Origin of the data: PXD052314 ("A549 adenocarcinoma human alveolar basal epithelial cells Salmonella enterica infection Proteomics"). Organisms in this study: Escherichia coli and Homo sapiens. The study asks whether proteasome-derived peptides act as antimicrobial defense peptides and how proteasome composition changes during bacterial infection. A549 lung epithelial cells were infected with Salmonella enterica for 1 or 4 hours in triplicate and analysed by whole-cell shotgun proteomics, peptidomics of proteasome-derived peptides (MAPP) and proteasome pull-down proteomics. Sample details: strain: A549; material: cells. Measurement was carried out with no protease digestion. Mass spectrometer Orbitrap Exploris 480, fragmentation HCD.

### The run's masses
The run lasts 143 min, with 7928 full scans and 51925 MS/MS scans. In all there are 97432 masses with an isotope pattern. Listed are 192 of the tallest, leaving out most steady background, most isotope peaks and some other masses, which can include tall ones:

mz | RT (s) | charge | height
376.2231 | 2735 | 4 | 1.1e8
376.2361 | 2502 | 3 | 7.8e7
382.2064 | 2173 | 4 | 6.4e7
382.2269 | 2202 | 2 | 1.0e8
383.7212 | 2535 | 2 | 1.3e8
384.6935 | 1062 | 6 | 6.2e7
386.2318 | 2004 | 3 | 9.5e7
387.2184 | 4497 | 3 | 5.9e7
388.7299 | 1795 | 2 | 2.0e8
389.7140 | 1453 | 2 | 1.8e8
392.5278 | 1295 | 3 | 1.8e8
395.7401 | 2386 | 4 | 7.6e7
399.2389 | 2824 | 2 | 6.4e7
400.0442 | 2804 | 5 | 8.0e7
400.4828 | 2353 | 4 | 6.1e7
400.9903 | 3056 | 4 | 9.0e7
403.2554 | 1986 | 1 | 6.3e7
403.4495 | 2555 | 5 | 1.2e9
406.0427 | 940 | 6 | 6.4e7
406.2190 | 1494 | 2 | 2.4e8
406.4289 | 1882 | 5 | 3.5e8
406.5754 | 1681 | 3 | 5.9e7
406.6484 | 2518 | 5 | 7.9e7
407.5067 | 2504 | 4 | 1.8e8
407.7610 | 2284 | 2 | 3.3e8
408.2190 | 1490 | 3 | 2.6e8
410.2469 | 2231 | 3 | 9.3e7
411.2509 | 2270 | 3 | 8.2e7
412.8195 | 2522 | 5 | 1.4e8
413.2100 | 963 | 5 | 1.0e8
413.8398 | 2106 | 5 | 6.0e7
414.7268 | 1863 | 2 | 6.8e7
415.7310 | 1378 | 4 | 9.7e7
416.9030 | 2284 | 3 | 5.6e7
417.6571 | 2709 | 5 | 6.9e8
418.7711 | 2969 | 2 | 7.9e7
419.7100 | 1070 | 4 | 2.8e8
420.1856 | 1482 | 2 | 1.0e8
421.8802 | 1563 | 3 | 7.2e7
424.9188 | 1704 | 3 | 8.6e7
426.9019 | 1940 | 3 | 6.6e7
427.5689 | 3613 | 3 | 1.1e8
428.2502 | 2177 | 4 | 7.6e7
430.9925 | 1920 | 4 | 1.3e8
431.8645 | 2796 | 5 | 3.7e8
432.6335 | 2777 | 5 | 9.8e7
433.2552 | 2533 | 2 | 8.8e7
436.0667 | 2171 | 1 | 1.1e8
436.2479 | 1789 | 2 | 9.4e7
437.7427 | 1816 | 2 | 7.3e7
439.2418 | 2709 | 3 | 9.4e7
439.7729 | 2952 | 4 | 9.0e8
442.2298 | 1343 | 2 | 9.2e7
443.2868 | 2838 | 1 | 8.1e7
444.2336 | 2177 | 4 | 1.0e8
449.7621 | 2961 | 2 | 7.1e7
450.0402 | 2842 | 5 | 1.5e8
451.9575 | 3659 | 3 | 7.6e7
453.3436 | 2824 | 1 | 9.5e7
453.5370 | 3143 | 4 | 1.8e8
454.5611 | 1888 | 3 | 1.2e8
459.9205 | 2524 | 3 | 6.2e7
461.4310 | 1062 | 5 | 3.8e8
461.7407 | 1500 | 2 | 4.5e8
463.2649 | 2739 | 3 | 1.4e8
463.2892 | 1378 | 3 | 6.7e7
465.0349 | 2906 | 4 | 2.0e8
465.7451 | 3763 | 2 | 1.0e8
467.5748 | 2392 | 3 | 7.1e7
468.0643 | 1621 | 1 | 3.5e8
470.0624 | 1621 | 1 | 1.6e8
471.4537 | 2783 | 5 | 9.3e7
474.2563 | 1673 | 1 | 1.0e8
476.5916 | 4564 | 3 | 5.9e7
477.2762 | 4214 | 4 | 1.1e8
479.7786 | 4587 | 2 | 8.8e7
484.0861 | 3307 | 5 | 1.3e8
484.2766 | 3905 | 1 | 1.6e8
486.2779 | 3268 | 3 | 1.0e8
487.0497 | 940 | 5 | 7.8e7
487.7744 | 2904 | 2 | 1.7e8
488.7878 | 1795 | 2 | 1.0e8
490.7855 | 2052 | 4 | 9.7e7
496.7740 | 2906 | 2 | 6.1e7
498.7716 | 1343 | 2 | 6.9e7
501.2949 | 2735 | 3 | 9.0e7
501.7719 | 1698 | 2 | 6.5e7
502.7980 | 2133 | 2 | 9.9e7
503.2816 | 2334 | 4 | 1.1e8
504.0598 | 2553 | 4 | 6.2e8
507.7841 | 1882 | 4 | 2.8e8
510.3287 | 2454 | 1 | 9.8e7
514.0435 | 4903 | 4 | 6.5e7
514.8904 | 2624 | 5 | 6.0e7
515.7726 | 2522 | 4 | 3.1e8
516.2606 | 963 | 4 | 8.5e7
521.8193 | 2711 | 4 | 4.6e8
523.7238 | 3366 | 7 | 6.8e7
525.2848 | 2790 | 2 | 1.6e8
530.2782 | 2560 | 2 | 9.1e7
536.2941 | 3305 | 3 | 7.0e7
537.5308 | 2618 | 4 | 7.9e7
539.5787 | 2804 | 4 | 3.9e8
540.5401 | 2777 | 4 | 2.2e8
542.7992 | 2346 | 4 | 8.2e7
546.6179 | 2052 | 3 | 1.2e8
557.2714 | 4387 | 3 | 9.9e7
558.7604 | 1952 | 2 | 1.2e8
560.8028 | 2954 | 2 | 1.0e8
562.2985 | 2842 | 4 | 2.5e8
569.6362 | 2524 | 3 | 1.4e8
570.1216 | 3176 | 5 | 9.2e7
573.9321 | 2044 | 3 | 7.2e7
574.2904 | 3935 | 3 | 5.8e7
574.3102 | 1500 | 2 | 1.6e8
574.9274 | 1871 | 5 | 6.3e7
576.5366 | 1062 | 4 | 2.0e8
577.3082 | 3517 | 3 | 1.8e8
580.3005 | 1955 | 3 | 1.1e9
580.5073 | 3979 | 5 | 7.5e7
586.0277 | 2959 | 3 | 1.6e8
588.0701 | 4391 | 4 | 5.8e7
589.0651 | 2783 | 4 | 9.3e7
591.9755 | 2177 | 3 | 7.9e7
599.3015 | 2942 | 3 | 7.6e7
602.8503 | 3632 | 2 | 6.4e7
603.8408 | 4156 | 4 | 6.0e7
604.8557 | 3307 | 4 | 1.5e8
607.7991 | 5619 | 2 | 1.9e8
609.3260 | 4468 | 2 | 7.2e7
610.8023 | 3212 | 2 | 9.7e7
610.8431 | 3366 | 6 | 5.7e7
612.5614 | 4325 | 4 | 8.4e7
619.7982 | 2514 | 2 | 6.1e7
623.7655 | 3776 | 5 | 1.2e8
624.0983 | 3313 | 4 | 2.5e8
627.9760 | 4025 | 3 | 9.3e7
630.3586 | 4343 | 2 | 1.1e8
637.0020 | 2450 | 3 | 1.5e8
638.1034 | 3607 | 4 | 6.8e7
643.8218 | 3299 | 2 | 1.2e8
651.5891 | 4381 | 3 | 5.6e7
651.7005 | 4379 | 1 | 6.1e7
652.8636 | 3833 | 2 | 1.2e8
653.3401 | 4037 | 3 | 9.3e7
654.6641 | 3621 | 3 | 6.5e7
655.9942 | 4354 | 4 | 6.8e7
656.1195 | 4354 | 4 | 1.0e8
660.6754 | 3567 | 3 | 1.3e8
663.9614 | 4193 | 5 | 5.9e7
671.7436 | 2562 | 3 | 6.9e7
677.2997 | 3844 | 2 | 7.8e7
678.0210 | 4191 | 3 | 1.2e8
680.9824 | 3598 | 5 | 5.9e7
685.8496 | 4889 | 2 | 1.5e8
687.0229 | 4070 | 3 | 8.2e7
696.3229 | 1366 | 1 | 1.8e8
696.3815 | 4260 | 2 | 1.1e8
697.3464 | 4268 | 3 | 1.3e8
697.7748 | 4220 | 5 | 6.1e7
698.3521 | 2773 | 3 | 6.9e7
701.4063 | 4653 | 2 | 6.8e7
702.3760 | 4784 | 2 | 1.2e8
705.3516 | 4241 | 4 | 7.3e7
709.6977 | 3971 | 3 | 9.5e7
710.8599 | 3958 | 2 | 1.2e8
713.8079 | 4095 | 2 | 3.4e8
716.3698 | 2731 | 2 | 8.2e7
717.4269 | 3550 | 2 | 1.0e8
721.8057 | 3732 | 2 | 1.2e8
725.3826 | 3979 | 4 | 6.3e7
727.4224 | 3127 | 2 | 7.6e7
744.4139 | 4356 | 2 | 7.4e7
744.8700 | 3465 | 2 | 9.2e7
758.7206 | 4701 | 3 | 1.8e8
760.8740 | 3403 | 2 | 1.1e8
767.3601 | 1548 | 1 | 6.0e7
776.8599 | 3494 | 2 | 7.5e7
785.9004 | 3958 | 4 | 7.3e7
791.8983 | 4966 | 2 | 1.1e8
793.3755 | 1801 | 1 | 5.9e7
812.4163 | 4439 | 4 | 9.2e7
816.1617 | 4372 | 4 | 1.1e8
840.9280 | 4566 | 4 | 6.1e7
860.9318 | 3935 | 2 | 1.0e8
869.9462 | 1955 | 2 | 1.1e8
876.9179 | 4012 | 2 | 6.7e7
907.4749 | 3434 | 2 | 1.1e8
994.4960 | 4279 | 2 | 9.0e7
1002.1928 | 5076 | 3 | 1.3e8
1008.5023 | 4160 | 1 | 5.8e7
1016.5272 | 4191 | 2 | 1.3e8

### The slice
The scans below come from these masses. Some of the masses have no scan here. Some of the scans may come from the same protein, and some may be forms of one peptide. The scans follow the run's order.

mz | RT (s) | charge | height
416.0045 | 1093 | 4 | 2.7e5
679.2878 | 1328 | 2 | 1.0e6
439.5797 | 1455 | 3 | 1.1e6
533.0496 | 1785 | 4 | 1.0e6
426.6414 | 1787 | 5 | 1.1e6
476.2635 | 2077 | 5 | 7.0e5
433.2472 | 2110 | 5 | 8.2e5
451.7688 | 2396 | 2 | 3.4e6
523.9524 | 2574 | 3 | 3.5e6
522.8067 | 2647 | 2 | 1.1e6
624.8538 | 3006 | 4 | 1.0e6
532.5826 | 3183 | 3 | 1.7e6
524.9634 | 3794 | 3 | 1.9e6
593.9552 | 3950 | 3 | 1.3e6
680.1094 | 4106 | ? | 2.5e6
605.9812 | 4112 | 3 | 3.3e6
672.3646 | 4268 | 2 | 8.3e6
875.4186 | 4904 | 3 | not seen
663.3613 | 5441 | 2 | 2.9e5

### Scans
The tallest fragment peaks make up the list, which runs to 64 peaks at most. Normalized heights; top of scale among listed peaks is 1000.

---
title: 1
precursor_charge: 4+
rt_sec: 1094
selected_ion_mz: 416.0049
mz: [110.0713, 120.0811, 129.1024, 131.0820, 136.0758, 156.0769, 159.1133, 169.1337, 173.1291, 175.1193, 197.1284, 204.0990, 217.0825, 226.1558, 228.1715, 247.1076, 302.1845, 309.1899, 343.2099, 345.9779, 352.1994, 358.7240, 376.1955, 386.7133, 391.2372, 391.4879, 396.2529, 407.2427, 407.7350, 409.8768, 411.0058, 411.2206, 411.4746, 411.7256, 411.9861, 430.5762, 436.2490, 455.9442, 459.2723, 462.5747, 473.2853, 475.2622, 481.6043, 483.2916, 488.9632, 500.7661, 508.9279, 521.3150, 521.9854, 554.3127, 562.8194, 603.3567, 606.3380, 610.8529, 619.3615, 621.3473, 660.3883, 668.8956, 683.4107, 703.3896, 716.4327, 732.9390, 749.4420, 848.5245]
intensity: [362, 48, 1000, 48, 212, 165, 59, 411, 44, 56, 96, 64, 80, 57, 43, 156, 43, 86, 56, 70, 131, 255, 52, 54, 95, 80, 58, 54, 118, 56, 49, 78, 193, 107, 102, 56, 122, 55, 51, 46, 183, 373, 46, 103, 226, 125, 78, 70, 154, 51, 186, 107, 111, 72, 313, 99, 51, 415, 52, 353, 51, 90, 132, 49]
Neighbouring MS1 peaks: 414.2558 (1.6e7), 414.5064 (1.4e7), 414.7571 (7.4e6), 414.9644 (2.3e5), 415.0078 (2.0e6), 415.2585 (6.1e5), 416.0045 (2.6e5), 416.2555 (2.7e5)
Candidates:
1. PVKVIHRDLKSRNV (almost certain, 99%)
Peak identities: 475.2622: y4, 603.3567: y5, 302.1845: y5^2, 716.4327: y6, 358.7240: y6^2, 562.8194: y9^2, 619.3615: y10^2, 668.8956: y11^2, 732.9390: y12^2, 488.9632: y12^3, 521.9854: y13^3, 197.1284: b2, 473.2853: b8^2, 396.2529: b10^3, 610.8529: y10-NH3^2, 660.3883: y11-NH3^2, 521.3150: b9-NH3^2, 169.1337: a2, 228.1715: int(VK), 110.0713: H immonium

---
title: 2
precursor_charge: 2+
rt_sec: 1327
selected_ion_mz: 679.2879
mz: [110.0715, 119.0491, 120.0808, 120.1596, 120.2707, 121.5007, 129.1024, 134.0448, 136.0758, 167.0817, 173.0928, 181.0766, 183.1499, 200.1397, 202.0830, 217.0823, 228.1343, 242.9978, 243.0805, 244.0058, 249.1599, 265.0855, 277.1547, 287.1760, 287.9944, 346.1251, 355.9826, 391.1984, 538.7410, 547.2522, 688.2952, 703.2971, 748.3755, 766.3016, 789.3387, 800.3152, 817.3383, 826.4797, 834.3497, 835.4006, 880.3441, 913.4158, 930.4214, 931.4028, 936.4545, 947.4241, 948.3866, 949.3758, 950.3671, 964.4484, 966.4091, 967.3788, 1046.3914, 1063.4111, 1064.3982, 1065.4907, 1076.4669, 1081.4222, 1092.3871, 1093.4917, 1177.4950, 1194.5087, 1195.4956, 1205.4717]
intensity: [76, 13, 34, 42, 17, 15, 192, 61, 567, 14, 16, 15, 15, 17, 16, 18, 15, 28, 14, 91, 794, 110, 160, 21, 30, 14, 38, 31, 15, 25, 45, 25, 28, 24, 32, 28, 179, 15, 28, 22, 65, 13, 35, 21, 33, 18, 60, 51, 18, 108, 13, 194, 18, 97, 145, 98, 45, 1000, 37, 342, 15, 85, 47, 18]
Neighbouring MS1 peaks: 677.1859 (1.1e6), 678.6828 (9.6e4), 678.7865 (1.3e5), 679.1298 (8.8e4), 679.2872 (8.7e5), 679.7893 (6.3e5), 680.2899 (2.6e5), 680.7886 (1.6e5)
Candidates:
1. YINSNRSEEMD (almost certain, 99%)
Peak identities: 134.0448: y1, 265.0855: y2, 766.3016: y6, 880.3441: y7, 967.3788: y8, 1081.4222: y9, 1194.5087: y10, 277.1547: b2, 391.1984: b3, 748.3755: b6, 835.4006: b7, 964.4484: b8, 1093.4917: b9, 547.2522: b9^2, 949.3758: y8-H2O, 1063.4111: y9-H2O, 1064.3982: y9-NH3, 947.4241: b8-NH3, 1076.4669: b9-NH3, 538.7410: b9-NH3^2, 249.1599: a2, 936.4545: a8, 1065.4907: a9, 200.1397: int(IN-CO), 202.0830: int(NS), 217.0823: int(SE), 228.1343: int(IN), 346.1251: int(SEE), 136.0758: Y immonium

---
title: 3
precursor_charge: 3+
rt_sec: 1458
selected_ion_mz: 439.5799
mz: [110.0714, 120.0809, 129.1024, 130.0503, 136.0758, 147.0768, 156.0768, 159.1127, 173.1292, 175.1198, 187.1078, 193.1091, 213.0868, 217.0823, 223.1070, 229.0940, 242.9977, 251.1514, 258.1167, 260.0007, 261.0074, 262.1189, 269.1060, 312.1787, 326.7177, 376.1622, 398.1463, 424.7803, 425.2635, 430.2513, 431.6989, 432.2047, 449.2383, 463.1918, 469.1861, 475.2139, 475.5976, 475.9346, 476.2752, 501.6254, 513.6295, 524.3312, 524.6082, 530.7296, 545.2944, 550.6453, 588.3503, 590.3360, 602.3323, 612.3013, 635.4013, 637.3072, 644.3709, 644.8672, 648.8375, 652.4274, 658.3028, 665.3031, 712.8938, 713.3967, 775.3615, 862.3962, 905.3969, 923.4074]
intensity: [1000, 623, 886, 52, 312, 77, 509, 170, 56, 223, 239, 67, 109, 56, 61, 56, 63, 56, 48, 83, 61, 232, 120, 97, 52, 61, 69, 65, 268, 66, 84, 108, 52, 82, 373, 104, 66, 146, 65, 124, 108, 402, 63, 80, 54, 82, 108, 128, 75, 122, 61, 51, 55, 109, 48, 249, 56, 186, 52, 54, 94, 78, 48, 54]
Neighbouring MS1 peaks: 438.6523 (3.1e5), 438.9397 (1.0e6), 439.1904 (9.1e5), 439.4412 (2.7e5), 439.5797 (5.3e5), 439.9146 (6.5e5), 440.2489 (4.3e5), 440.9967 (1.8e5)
Candidates:
1. HMEAPVKVIHR (almost certain, 99%)
Peak identities: 175.1198: y1, 312.1787: y2, 425.2635: y3, 524.3312: y4, 652.4274: y5, 326.7177: y5^2, 424.7803: y7^2, 590.3360: y10^2, 269.1060: b2, 398.1463: b3, 469.1861: b4, 665.3031: b6, 635.4013: y5-NH3, 110.0714: H immonium
Another precursor seems to contribute: FNNSPDESSYYRHH, 4+, precursor 438.94. Ions: 156.0768: y1, 262.1189: b2, 376.1622: b3, 449.2383: y3, 463.1918: b4, 612.3013: y4, 775.3615: y5, 862.3962: y6

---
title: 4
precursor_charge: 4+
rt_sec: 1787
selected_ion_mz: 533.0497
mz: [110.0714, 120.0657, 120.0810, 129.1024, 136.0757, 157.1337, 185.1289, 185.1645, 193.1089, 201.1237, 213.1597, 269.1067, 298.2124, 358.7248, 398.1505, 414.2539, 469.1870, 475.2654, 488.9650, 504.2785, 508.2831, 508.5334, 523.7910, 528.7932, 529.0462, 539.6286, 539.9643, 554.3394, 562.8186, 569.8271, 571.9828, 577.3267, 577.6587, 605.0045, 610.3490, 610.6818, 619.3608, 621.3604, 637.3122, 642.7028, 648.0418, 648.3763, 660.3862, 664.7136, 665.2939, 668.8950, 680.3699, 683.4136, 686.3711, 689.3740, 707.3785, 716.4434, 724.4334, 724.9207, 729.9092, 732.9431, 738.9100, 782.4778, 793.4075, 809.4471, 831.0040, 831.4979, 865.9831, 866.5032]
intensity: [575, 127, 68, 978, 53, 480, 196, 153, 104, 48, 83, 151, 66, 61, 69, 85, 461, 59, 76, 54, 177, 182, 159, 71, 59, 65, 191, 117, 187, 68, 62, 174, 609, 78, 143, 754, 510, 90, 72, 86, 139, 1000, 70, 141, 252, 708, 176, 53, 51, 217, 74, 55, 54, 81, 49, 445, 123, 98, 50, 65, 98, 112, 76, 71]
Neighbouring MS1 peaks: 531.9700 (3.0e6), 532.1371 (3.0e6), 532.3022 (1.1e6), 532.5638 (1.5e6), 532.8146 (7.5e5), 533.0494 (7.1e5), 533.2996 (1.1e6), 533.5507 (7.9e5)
Relative to scan 1, the neutral mass is about 468.18 Da heavier. Shared peaks include that scan's y4, y6, y6^2, y9^2, y10^2, y11^2, y12^2 and y12^3. Shifted by that mass, divided by the ion's charge: that scan's b8^2 to 707.3785 (b12^2 here).
Candidates:
1. HMEAPVKVIHRDLKSRNV (almost certain, 99%)
Peak identities: 475.2654: y4, 716.4434: y6, 358.7248: y6^2, 562.8186: y9^2, 619.3608: y10^2, 668.8950: y11^2, 732.9431: y12^2, 488.9650: y12^3, 782.4778: y13^2, 831.0040: y14^2, 554.3394: y14^3, 664.7136: y17^3, 269.1067: b2, 398.1505: b3, 469.1870: b4, 793.4075: b7, 707.3785: b12^2, 660.3862: y11-NH3^2, 724.4334: y12-NH3^2, 528.7932: precursor-NH3^4, 110.0714: H immonium, 529.0462: precursor-NH3^4 isotope

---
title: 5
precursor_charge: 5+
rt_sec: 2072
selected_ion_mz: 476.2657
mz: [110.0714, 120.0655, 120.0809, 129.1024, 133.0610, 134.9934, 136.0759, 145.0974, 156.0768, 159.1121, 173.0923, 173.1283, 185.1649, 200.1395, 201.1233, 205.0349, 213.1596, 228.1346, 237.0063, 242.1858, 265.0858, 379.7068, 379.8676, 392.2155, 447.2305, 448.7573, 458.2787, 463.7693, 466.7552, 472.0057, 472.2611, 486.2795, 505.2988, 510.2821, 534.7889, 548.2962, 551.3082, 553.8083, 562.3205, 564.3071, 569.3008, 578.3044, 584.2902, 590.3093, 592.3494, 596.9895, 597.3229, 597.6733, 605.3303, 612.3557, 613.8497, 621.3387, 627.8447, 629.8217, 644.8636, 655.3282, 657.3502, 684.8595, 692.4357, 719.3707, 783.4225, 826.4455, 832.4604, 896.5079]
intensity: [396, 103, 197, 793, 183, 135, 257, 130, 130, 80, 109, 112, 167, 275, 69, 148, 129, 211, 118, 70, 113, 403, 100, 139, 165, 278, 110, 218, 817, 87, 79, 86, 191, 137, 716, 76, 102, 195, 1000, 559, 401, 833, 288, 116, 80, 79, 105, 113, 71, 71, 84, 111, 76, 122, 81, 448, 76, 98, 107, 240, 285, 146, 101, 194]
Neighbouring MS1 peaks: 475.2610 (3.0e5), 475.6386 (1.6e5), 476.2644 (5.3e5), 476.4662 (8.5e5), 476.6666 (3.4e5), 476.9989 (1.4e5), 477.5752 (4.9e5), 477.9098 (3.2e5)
Candidates:
1. RGQPRYPVNSVNILKAHGRSQ (almost certain, 99%)
Peak identities: 447.2305: y4, 584.2902: y5, 655.3282: y6, 783.4225: y7, 392.2155: y7^2, 896.5079: y8, 448.7573: y8^2, 505.2988: y9^2, 562.3205: y10^2, 379.7068: b6^2, 534.7889: b9^2, 578.3044: b10^2, 627.8447: b11^2, 684.8595: b12^2, 553.8083: y10-NH3^2, 569.3008: b10-H2O^2, 200.1395: int(KA), 228.1346: int(NI), 242.1858: int(LK), 110.0714: H immonium, 136.0759: Y immonium

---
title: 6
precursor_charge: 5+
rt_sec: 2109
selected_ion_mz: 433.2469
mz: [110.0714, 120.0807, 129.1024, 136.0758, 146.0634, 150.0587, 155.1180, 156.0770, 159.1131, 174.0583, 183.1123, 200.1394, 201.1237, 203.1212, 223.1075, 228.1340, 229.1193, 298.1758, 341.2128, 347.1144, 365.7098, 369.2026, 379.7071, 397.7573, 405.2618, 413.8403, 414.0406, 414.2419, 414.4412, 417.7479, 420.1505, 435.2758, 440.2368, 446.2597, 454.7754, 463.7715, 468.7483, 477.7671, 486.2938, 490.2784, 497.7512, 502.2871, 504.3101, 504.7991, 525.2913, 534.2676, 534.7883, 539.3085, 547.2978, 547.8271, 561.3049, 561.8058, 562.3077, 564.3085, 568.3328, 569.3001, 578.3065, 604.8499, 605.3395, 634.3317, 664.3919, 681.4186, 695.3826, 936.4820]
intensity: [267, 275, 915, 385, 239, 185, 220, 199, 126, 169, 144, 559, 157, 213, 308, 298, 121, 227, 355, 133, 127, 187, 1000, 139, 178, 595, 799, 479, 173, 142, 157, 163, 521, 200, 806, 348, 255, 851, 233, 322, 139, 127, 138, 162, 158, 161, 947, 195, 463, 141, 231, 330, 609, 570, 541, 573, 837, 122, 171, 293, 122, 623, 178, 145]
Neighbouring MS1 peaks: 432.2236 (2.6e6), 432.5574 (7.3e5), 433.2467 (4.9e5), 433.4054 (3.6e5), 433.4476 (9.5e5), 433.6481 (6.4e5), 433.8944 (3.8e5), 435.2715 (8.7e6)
Compared with scan 5, this peptide measures about 215.09 Da lighter. Recurring here: scan 5's b6^2, b9^2 and b10^2. Moved by the same mass, divided by the ion's charge: scan 5's y5 to 369.2026 (y3 here), y6 to 440.2368 (y4 here), y7 to 568.3328 (y5 here), y8 to 681.4186 (y6 here), y8^2 to 341.2128 (y6^2 here).
Candidates:
1. RGQPRYPVNSVNILKAHGR (almost certain, 99%)
Peak identities: 369.2026: y3, 440.2368: y4, 568.3328: y5, 681.4186: y6, 341.2128: y6^2, 397.7573: y7^2, 454.7754: y8^2, 504.3101: y9^2, 547.8271: y10^2, 604.8499: y11^2, 298.1758: b5^2, 379.7071: b6^2, 477.7671: b8^2, 534.7883: b9^2, 578.3065: b10^2, 664.3919: y6-NH3, 446.2597: y8-NH3^2, 539.3085: y10-NH3^2, 569.3001: b10-H2O^2, 200.1394: int(KA), 228.1340: int(NI), 110.0714: H immonium, 136.0758: Y immonium

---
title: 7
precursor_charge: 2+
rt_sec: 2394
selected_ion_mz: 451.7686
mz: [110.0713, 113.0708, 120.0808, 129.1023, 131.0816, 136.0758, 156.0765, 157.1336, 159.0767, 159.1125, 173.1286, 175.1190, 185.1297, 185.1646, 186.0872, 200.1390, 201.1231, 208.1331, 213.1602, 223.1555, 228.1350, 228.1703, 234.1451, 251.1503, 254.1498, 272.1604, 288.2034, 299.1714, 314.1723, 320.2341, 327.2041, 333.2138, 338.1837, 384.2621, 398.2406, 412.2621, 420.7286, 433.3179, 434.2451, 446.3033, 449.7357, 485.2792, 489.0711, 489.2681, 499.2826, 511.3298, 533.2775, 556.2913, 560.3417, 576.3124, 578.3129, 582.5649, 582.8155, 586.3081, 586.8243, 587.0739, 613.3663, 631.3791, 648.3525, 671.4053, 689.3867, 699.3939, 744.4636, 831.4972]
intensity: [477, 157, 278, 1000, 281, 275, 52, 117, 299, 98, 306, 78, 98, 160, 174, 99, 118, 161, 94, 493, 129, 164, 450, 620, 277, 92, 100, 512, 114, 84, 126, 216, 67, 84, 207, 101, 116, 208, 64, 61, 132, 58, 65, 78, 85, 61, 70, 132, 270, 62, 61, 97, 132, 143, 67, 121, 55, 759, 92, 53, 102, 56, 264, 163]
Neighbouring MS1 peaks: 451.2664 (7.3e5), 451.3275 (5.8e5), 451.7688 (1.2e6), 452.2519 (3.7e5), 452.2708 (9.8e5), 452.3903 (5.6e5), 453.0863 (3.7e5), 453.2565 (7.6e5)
Candidates:
1. ASIANIVKS (almost certain, 99%)
Peak identities: 234.1451: y2, 333.2138: y3, 446.3033: y4, 560.3417: y5, 631.3791: y6, 744.4636: y7, 831.4972: y8, 159.0767: b2, 272.1604: b3, 613.3663: y6-H2O, 254.1498: b3-H2O, 131.0816: a2, 299.1714: int(IAN), 327.2041: int(NIV), 398.2406: int(ANIV)

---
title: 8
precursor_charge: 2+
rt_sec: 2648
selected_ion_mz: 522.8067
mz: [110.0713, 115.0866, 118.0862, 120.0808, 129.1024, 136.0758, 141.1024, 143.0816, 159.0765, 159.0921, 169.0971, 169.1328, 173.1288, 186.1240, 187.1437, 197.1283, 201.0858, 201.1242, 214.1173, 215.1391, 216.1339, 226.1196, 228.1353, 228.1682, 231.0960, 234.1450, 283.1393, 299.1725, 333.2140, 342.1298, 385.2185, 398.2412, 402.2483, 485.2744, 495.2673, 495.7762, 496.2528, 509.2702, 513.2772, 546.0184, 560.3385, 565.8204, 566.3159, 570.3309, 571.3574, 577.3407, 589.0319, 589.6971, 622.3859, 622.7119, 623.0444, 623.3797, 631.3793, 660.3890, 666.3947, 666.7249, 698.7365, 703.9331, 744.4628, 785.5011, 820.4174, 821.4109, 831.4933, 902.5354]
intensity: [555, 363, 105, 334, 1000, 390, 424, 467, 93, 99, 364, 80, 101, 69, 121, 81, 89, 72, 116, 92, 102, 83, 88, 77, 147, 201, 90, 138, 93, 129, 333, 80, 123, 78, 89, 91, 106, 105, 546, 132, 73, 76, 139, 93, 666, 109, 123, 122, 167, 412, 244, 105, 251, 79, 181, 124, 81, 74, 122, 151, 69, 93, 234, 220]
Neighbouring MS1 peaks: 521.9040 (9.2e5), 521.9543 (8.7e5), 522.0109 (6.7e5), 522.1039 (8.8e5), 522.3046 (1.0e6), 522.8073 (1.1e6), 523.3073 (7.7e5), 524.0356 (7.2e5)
Against scan 7, this peptide measures about 142.08 Da heavier. Recurring here: that scan's y2, y3, y5, y6, y7 and y8.
Candidates:
1. AAASIANIVKS (almost certain, 99%)
Peak identities: 234.1450: y2, 333.2140: y3, 560.3385: y5, 631.3793: y6, 744.4628: y7, 831.4933: y8, 902.5354: y9, 143.0816: b2, 214.1173: b3, 485.2744: b6, 216.1339: y2-H2O, 283.1393: b4-H2O, 115.0866: a2, 186.1240: a3, 299.1725: int(IAN), 398.2412: int(ANIV)

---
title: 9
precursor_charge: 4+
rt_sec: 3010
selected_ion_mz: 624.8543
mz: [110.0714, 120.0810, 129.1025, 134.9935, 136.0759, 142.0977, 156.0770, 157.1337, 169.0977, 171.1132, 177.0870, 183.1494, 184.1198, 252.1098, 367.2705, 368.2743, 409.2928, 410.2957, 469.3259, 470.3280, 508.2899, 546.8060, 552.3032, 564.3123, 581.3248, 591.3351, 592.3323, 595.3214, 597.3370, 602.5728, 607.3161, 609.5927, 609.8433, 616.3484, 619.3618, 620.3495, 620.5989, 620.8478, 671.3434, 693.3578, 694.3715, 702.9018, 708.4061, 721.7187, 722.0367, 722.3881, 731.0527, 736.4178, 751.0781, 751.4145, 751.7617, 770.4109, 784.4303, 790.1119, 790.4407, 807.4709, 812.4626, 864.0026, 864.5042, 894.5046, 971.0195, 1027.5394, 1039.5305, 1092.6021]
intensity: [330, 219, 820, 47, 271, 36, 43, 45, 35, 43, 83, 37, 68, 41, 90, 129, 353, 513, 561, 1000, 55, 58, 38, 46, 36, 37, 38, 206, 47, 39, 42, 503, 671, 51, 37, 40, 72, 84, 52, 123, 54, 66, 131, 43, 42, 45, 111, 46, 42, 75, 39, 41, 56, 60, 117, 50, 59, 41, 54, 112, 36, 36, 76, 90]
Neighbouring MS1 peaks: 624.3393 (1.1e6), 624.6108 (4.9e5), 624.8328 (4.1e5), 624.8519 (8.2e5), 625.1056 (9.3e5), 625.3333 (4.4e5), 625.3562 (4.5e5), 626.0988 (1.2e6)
Candidates:
1. KNADELVKQKIHPTSVISGYRL (highly likely, 90%)
Peak identities: 508.2899: y4, 595.3214: y5, 708.4061: y6, 807.4709: y7, 894.5046: y8, 1092.6021: y10, 546.8060: y10^2, 864.0026: y15^2, 790.1119: y21^3, 671.3434: b6, 770.4109: b7, 702.9018: b12^2, 790.4407: y7-NH3, 620.3495: precursor-H2O^4, 620.5989: precursor-NH3^4, 110.0714: H immonium, 136.0759: Y immonium, 620.8478: precursor-NH3^4 isotope, 864.5042: y15^2 isotope

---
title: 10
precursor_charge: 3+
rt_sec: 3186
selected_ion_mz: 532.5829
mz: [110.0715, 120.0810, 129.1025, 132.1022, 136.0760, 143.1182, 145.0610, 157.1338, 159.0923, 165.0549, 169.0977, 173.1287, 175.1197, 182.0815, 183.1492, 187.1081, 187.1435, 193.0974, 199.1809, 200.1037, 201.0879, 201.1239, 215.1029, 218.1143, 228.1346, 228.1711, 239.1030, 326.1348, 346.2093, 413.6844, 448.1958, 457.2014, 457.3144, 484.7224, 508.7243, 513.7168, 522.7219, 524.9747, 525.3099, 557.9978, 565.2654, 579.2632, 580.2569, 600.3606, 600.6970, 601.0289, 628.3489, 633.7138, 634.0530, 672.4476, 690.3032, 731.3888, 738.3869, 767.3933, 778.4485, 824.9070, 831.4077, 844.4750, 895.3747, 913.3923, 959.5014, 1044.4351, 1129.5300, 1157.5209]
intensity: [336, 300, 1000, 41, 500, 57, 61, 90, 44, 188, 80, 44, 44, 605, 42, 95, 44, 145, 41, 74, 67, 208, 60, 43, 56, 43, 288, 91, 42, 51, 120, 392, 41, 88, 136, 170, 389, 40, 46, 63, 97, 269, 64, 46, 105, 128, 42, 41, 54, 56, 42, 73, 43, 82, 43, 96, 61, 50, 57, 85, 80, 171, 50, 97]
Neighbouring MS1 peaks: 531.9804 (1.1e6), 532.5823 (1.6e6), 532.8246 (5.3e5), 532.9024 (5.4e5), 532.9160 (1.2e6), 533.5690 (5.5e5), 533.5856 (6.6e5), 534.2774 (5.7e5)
Candidates:
1. HGRSQMESMLISGY (almost certain, 99%)
Peak identities: 182.0815: y1, 239.1030: y2, 326.1348: y3, 413.6844: b7^2, 913.3923: b8, 457.2014: b8^2, 1044.4351: b9, 522.7219: b9^2, 1157.5209: b10, 579.2632: b10^2, 448.1958: b8-H2O^2, 513.7168: b9-H2O^2, 1129.5300: a10, 145.0610: int(SG), 173.1287: int(IS-CO), 201.1239: int(IS), 110.0715: H immonium, 136.0760: Y immonium

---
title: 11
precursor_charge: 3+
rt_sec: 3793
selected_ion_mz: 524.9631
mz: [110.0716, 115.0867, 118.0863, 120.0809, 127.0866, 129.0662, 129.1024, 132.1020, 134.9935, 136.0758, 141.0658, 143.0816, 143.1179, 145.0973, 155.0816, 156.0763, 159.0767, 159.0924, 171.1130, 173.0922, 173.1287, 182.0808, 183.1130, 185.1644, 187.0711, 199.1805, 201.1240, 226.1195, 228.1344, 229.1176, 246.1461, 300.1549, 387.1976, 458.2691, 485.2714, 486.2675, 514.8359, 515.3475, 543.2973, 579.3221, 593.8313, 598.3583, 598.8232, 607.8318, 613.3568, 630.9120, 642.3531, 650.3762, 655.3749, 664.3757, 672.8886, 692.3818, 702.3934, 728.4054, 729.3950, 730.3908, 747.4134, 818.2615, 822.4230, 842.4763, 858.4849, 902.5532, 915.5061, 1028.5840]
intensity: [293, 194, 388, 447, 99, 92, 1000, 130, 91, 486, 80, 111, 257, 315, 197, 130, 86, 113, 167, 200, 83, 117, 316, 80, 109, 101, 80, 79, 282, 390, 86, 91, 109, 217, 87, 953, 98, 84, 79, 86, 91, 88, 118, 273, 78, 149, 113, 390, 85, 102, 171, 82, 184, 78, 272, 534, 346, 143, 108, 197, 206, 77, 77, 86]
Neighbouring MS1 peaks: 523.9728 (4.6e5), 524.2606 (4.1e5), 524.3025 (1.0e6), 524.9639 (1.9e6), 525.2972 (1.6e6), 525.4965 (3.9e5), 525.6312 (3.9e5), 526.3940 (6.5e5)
Candidates:
1. TREVPFKGLEGLQV (almost certain, 99%)
Peak identities: 118.0863: y1, 246.1461: y2, 387.1976: b3, 486.2675: b4, 730.3908: b6, 858.4849: b7, 915.5061: b8, 1028.5840: b9, 579.3221: b10^2, 607.8318: b11^2, 664.3757: b12^2, 728.4054: b13^2, 228.1344: y2-H2O, 229.1176: y2-NH3, 598.8232: b11-H2O^2, 655.3749: b12-H2O^2, 702.3934: a6, 300.1549: int(GLE), 120.0809: F immonium

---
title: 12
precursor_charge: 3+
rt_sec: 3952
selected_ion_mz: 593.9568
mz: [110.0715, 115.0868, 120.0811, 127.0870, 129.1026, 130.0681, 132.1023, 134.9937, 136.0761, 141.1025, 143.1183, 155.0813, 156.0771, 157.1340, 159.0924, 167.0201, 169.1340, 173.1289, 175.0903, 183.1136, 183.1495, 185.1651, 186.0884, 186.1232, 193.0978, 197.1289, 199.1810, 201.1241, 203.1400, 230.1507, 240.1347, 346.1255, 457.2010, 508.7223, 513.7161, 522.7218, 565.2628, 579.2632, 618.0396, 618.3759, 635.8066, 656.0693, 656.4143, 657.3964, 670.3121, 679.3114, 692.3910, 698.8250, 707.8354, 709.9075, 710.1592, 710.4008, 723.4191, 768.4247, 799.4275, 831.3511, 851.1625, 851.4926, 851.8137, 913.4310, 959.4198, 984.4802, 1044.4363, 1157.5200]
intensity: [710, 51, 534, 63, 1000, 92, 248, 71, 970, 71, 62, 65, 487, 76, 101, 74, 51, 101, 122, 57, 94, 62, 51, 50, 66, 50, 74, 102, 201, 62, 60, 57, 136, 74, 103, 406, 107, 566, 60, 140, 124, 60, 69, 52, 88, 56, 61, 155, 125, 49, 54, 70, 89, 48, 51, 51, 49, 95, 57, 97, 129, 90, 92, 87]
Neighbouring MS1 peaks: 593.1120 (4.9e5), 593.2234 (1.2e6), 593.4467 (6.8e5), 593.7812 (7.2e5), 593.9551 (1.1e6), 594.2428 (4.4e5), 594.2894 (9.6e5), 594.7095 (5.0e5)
Against scan 10, this peptide measures about 184.12 Da heavier. The peaks in common include that scan's b8^2, b9, b9^2, b10 and b10^2.
Candidates:
1. HGRSQMESMLISGYAL (almost certain, 99%)
Peak identities: 132.1023: y1, 203.1400: y2, 457.2010: b8^2, 1044.4363: b9, 522.7218: b9^2, 1157.5200: b10, 579.2632: b10^2, 635.8066: b11^2, 707.8354: b13^2, 513.7161: b9-H2O^2, 670.3121: b12-H2O^2, 698.8250: b13-H2O^2, 173.1289: int(IS-CO), 183.1136: int(IS-H2O), 201.1241: int(IS), 110.0715: H immonium, 136.0761: Y immonium

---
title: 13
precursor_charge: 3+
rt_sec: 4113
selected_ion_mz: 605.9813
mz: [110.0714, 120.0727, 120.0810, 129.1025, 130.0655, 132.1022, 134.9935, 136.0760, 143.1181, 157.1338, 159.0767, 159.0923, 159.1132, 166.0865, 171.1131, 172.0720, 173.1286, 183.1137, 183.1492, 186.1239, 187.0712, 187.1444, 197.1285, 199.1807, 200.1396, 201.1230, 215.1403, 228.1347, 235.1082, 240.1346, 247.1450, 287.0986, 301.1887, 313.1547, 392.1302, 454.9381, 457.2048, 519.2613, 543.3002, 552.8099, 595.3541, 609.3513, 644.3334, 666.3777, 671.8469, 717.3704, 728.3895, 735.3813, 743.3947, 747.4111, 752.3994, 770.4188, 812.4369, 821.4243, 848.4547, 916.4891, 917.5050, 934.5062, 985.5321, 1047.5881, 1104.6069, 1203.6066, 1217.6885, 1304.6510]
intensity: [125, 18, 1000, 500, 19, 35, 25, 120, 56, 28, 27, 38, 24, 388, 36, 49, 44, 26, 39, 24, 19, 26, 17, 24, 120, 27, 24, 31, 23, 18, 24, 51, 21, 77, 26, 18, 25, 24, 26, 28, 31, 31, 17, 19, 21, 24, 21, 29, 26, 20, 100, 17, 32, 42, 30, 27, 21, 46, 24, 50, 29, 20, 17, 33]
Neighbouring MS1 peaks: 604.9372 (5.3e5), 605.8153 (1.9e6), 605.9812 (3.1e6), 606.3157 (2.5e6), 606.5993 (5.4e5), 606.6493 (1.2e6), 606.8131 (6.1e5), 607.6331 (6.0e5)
Candidates:
1. AKTSMSSKIIGINGDFF (almost certain, 99%)
Peak identities: 166.0865: y1, 313.1547: y2, 200.1396: b2, 301.1887: b3, 519.2613: b5, 821.4243: b8, 934.5062: b9, 1047.5881: b10, 1104.6069: b11, 552.8099: b11^2, 1217.6885: b12, 609.3513: b12^2, 666.3777: b13^2, 752.3994: b15^2, 183.1137: b2-NH3, 916.4891: b9-H2O, 743.3947: b15-H2O^2, 143.1181: int(IG-CO), 171.1131: int(IG), 172.0720: int(NG), 228.1347: int(IN), 287.0986: int(NGD), 120.0810: F immonium

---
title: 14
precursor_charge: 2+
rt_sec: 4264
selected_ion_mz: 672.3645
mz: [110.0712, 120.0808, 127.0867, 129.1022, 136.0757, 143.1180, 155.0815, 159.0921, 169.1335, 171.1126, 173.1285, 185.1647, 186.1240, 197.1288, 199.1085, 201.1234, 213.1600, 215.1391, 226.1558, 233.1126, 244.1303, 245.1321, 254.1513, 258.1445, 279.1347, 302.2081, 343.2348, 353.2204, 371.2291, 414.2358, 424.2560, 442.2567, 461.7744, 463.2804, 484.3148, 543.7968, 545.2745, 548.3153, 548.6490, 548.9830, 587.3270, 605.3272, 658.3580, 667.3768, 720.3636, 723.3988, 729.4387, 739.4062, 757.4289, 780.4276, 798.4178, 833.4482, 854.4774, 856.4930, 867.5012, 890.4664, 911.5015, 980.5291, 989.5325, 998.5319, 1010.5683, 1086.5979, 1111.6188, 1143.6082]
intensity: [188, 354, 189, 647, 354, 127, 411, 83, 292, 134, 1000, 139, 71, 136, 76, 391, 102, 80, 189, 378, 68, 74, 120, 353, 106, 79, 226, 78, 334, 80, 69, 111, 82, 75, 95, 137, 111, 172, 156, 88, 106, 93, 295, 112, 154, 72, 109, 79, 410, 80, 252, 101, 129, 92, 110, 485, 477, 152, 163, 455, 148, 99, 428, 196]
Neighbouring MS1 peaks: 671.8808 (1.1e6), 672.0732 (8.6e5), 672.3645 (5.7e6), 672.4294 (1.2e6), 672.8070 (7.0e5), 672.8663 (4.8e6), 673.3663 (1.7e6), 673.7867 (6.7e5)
Candidates:
1. SLGPVGLDKMLVD (almost certain, 99%)
Peak identities: 233.1126: y2, 605.3272: y5, 720.3636: y6, 833.4482: y7, 890.4664: y8, 989.5325: y9, 1086.5979: y10, 543.7968: y10^2, 1143.6082: y11, 201.1234: b2, 258.1445: b3, 739.4062: b8, 867.5012: b9, 998.5319: b10, 1111.6188: b11, 587.3270: y5-H2O, 980.5291: b10-H2O, 173.1285: a2, 254.1513: int(GPV), 414.2358: int(GLDK)

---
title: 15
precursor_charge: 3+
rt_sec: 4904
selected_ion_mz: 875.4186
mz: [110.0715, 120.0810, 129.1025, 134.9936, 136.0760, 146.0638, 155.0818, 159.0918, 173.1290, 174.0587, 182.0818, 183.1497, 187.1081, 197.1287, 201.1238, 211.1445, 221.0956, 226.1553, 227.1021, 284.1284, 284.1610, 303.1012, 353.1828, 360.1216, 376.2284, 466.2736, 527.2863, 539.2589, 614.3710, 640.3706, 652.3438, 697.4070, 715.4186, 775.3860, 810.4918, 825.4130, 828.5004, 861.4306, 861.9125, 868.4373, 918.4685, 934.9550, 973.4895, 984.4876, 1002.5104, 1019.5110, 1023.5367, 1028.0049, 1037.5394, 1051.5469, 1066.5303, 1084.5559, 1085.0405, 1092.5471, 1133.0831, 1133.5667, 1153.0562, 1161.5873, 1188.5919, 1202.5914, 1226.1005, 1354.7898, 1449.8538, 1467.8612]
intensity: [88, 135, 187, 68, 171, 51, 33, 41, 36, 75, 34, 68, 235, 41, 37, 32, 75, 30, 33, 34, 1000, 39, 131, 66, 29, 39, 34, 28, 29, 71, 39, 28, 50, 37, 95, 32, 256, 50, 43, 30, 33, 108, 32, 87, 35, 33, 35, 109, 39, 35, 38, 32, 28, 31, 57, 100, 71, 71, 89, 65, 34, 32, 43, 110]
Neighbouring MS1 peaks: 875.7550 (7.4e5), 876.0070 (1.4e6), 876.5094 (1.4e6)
Candidates:
1. (+42.01)-MEGPLSVFGDRSTGETIRSQNVMA (almost certain, 99%)
Peak identities: 221.0956: y2, 918.4685: y8, 1019.5110: y9, 775.3860: y14^2, 861.4306: y16^2, 934.9550: y17^2, 984.4876: y18^2, 1028.0049: y19^2, 1084.5559: y20^2, 1133.0831: y21^2, 1161.5873: y22^2, 1226.1005: y23^2, 174.0587: b1, 303.1012: b2, 360.1216: b3, 1153.0562: b21^2, 1202.5914: b22^2, 1002.5104: y9-NH3, 146.0638: a1, 120.0810: F immonium

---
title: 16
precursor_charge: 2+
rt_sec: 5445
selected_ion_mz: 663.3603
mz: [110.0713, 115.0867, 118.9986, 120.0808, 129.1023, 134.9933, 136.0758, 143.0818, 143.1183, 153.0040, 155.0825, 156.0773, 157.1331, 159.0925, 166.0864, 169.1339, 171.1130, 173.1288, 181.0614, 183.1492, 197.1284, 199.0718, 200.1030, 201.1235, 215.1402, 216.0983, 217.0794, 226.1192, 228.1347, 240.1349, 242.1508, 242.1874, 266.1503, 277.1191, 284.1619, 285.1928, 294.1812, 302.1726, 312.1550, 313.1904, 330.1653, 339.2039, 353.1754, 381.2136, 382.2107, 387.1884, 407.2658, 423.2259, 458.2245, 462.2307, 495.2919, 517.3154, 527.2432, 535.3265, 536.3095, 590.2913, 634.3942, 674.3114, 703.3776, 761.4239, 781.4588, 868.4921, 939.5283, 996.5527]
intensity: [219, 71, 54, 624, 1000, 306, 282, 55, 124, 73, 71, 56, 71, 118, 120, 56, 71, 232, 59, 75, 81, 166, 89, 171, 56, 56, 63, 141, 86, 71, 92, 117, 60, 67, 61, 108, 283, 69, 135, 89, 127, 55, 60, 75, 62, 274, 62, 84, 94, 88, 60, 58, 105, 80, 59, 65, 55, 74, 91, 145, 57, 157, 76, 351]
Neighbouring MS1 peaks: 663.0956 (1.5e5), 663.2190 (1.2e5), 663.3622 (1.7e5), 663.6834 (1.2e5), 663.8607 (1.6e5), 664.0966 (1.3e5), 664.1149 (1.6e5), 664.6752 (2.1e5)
Candidates:
1. (+42.01)-SSLGASFVQIKF (almost certain, 99%)
Peak identities: 166.0864: y1, 294.1812: y2, 407.2658: y3, 535.3265: y4, 634.3942: y5, 781.4588: y6, 868.4921: y7, 939.5283: y8, 996.5527: y9, 217.0794: b2, 330.1653: b3, 387.1884: b4, 458.2245: b5, 517.3154: y4-H2O, 199.0718: b2-H2O, 312.1550: b3-H2O, 527.2432: b6-H2O, 674.3114: b7-H2O, 302.1726: a3, 216.0983: int(GAS), 242.1508: int(LGA), 120.0808: F immonium

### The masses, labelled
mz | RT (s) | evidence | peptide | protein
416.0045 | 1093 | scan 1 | PVKVIHRDLKSRNV | MAP3K20
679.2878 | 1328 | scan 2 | YINSNRSEEMD | MAP3K20
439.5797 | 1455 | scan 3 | HMEAPVKVIHR | MAP3K20
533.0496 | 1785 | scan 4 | HMEAPVKVIHRDLKSRNV | MAP3K20
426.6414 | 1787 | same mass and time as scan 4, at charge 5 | HMEAPVKVIHRDLKSRNV | MAP3K20
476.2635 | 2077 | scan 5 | RGQPRYPVNSVNILKAHGRSQ | TCP1
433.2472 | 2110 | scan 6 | RGQPRYPVNSVNILKAHGR | TCP1
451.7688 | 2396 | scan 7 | ASIANIVKS | TCP1
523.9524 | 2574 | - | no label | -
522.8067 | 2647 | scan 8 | AAASIANIVKS | TCP1
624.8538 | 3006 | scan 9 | KNADELVKQKIHPTSVISGYRL | TCP1
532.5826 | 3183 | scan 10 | HGRSQMESMLISGY | TCP1
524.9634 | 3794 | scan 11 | TREVPFKGLEGLQV | MAP3K20
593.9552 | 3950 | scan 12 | HGRSQMESMLISGYAL | TCP1
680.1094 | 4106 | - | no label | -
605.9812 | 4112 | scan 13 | AKTSMSSKIIGINGDFF | TCP1
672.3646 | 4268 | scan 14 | SLGPVGLDKMLVD | TCP1
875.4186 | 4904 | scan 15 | (+42.01)-MEGPLSVFGDRSTGETIRSQNVMA | TCP1
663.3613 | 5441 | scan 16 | (+42.01)-SSLGASFVQIKF | MAP3K20

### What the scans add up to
- Scans 1, 2, 3, 4, 11 and 16: 6 peptides of Mitogen-activated protein kinase kinase kinase 20 (MAP3K20, Q9NYL2). These scans cover residues 2-13, 93-103, 122-139 and 201-214 of its 800 residues.
- Scans 5, 6, 7, 8, 9, 10, 12, 13, 14 and 15: 10 peptides of T-complex protein 1 subunit alpha (TCP1, P17987). These scans cover residues 1-47, 102-123, 152-168 and 185-216 of its 556 residues.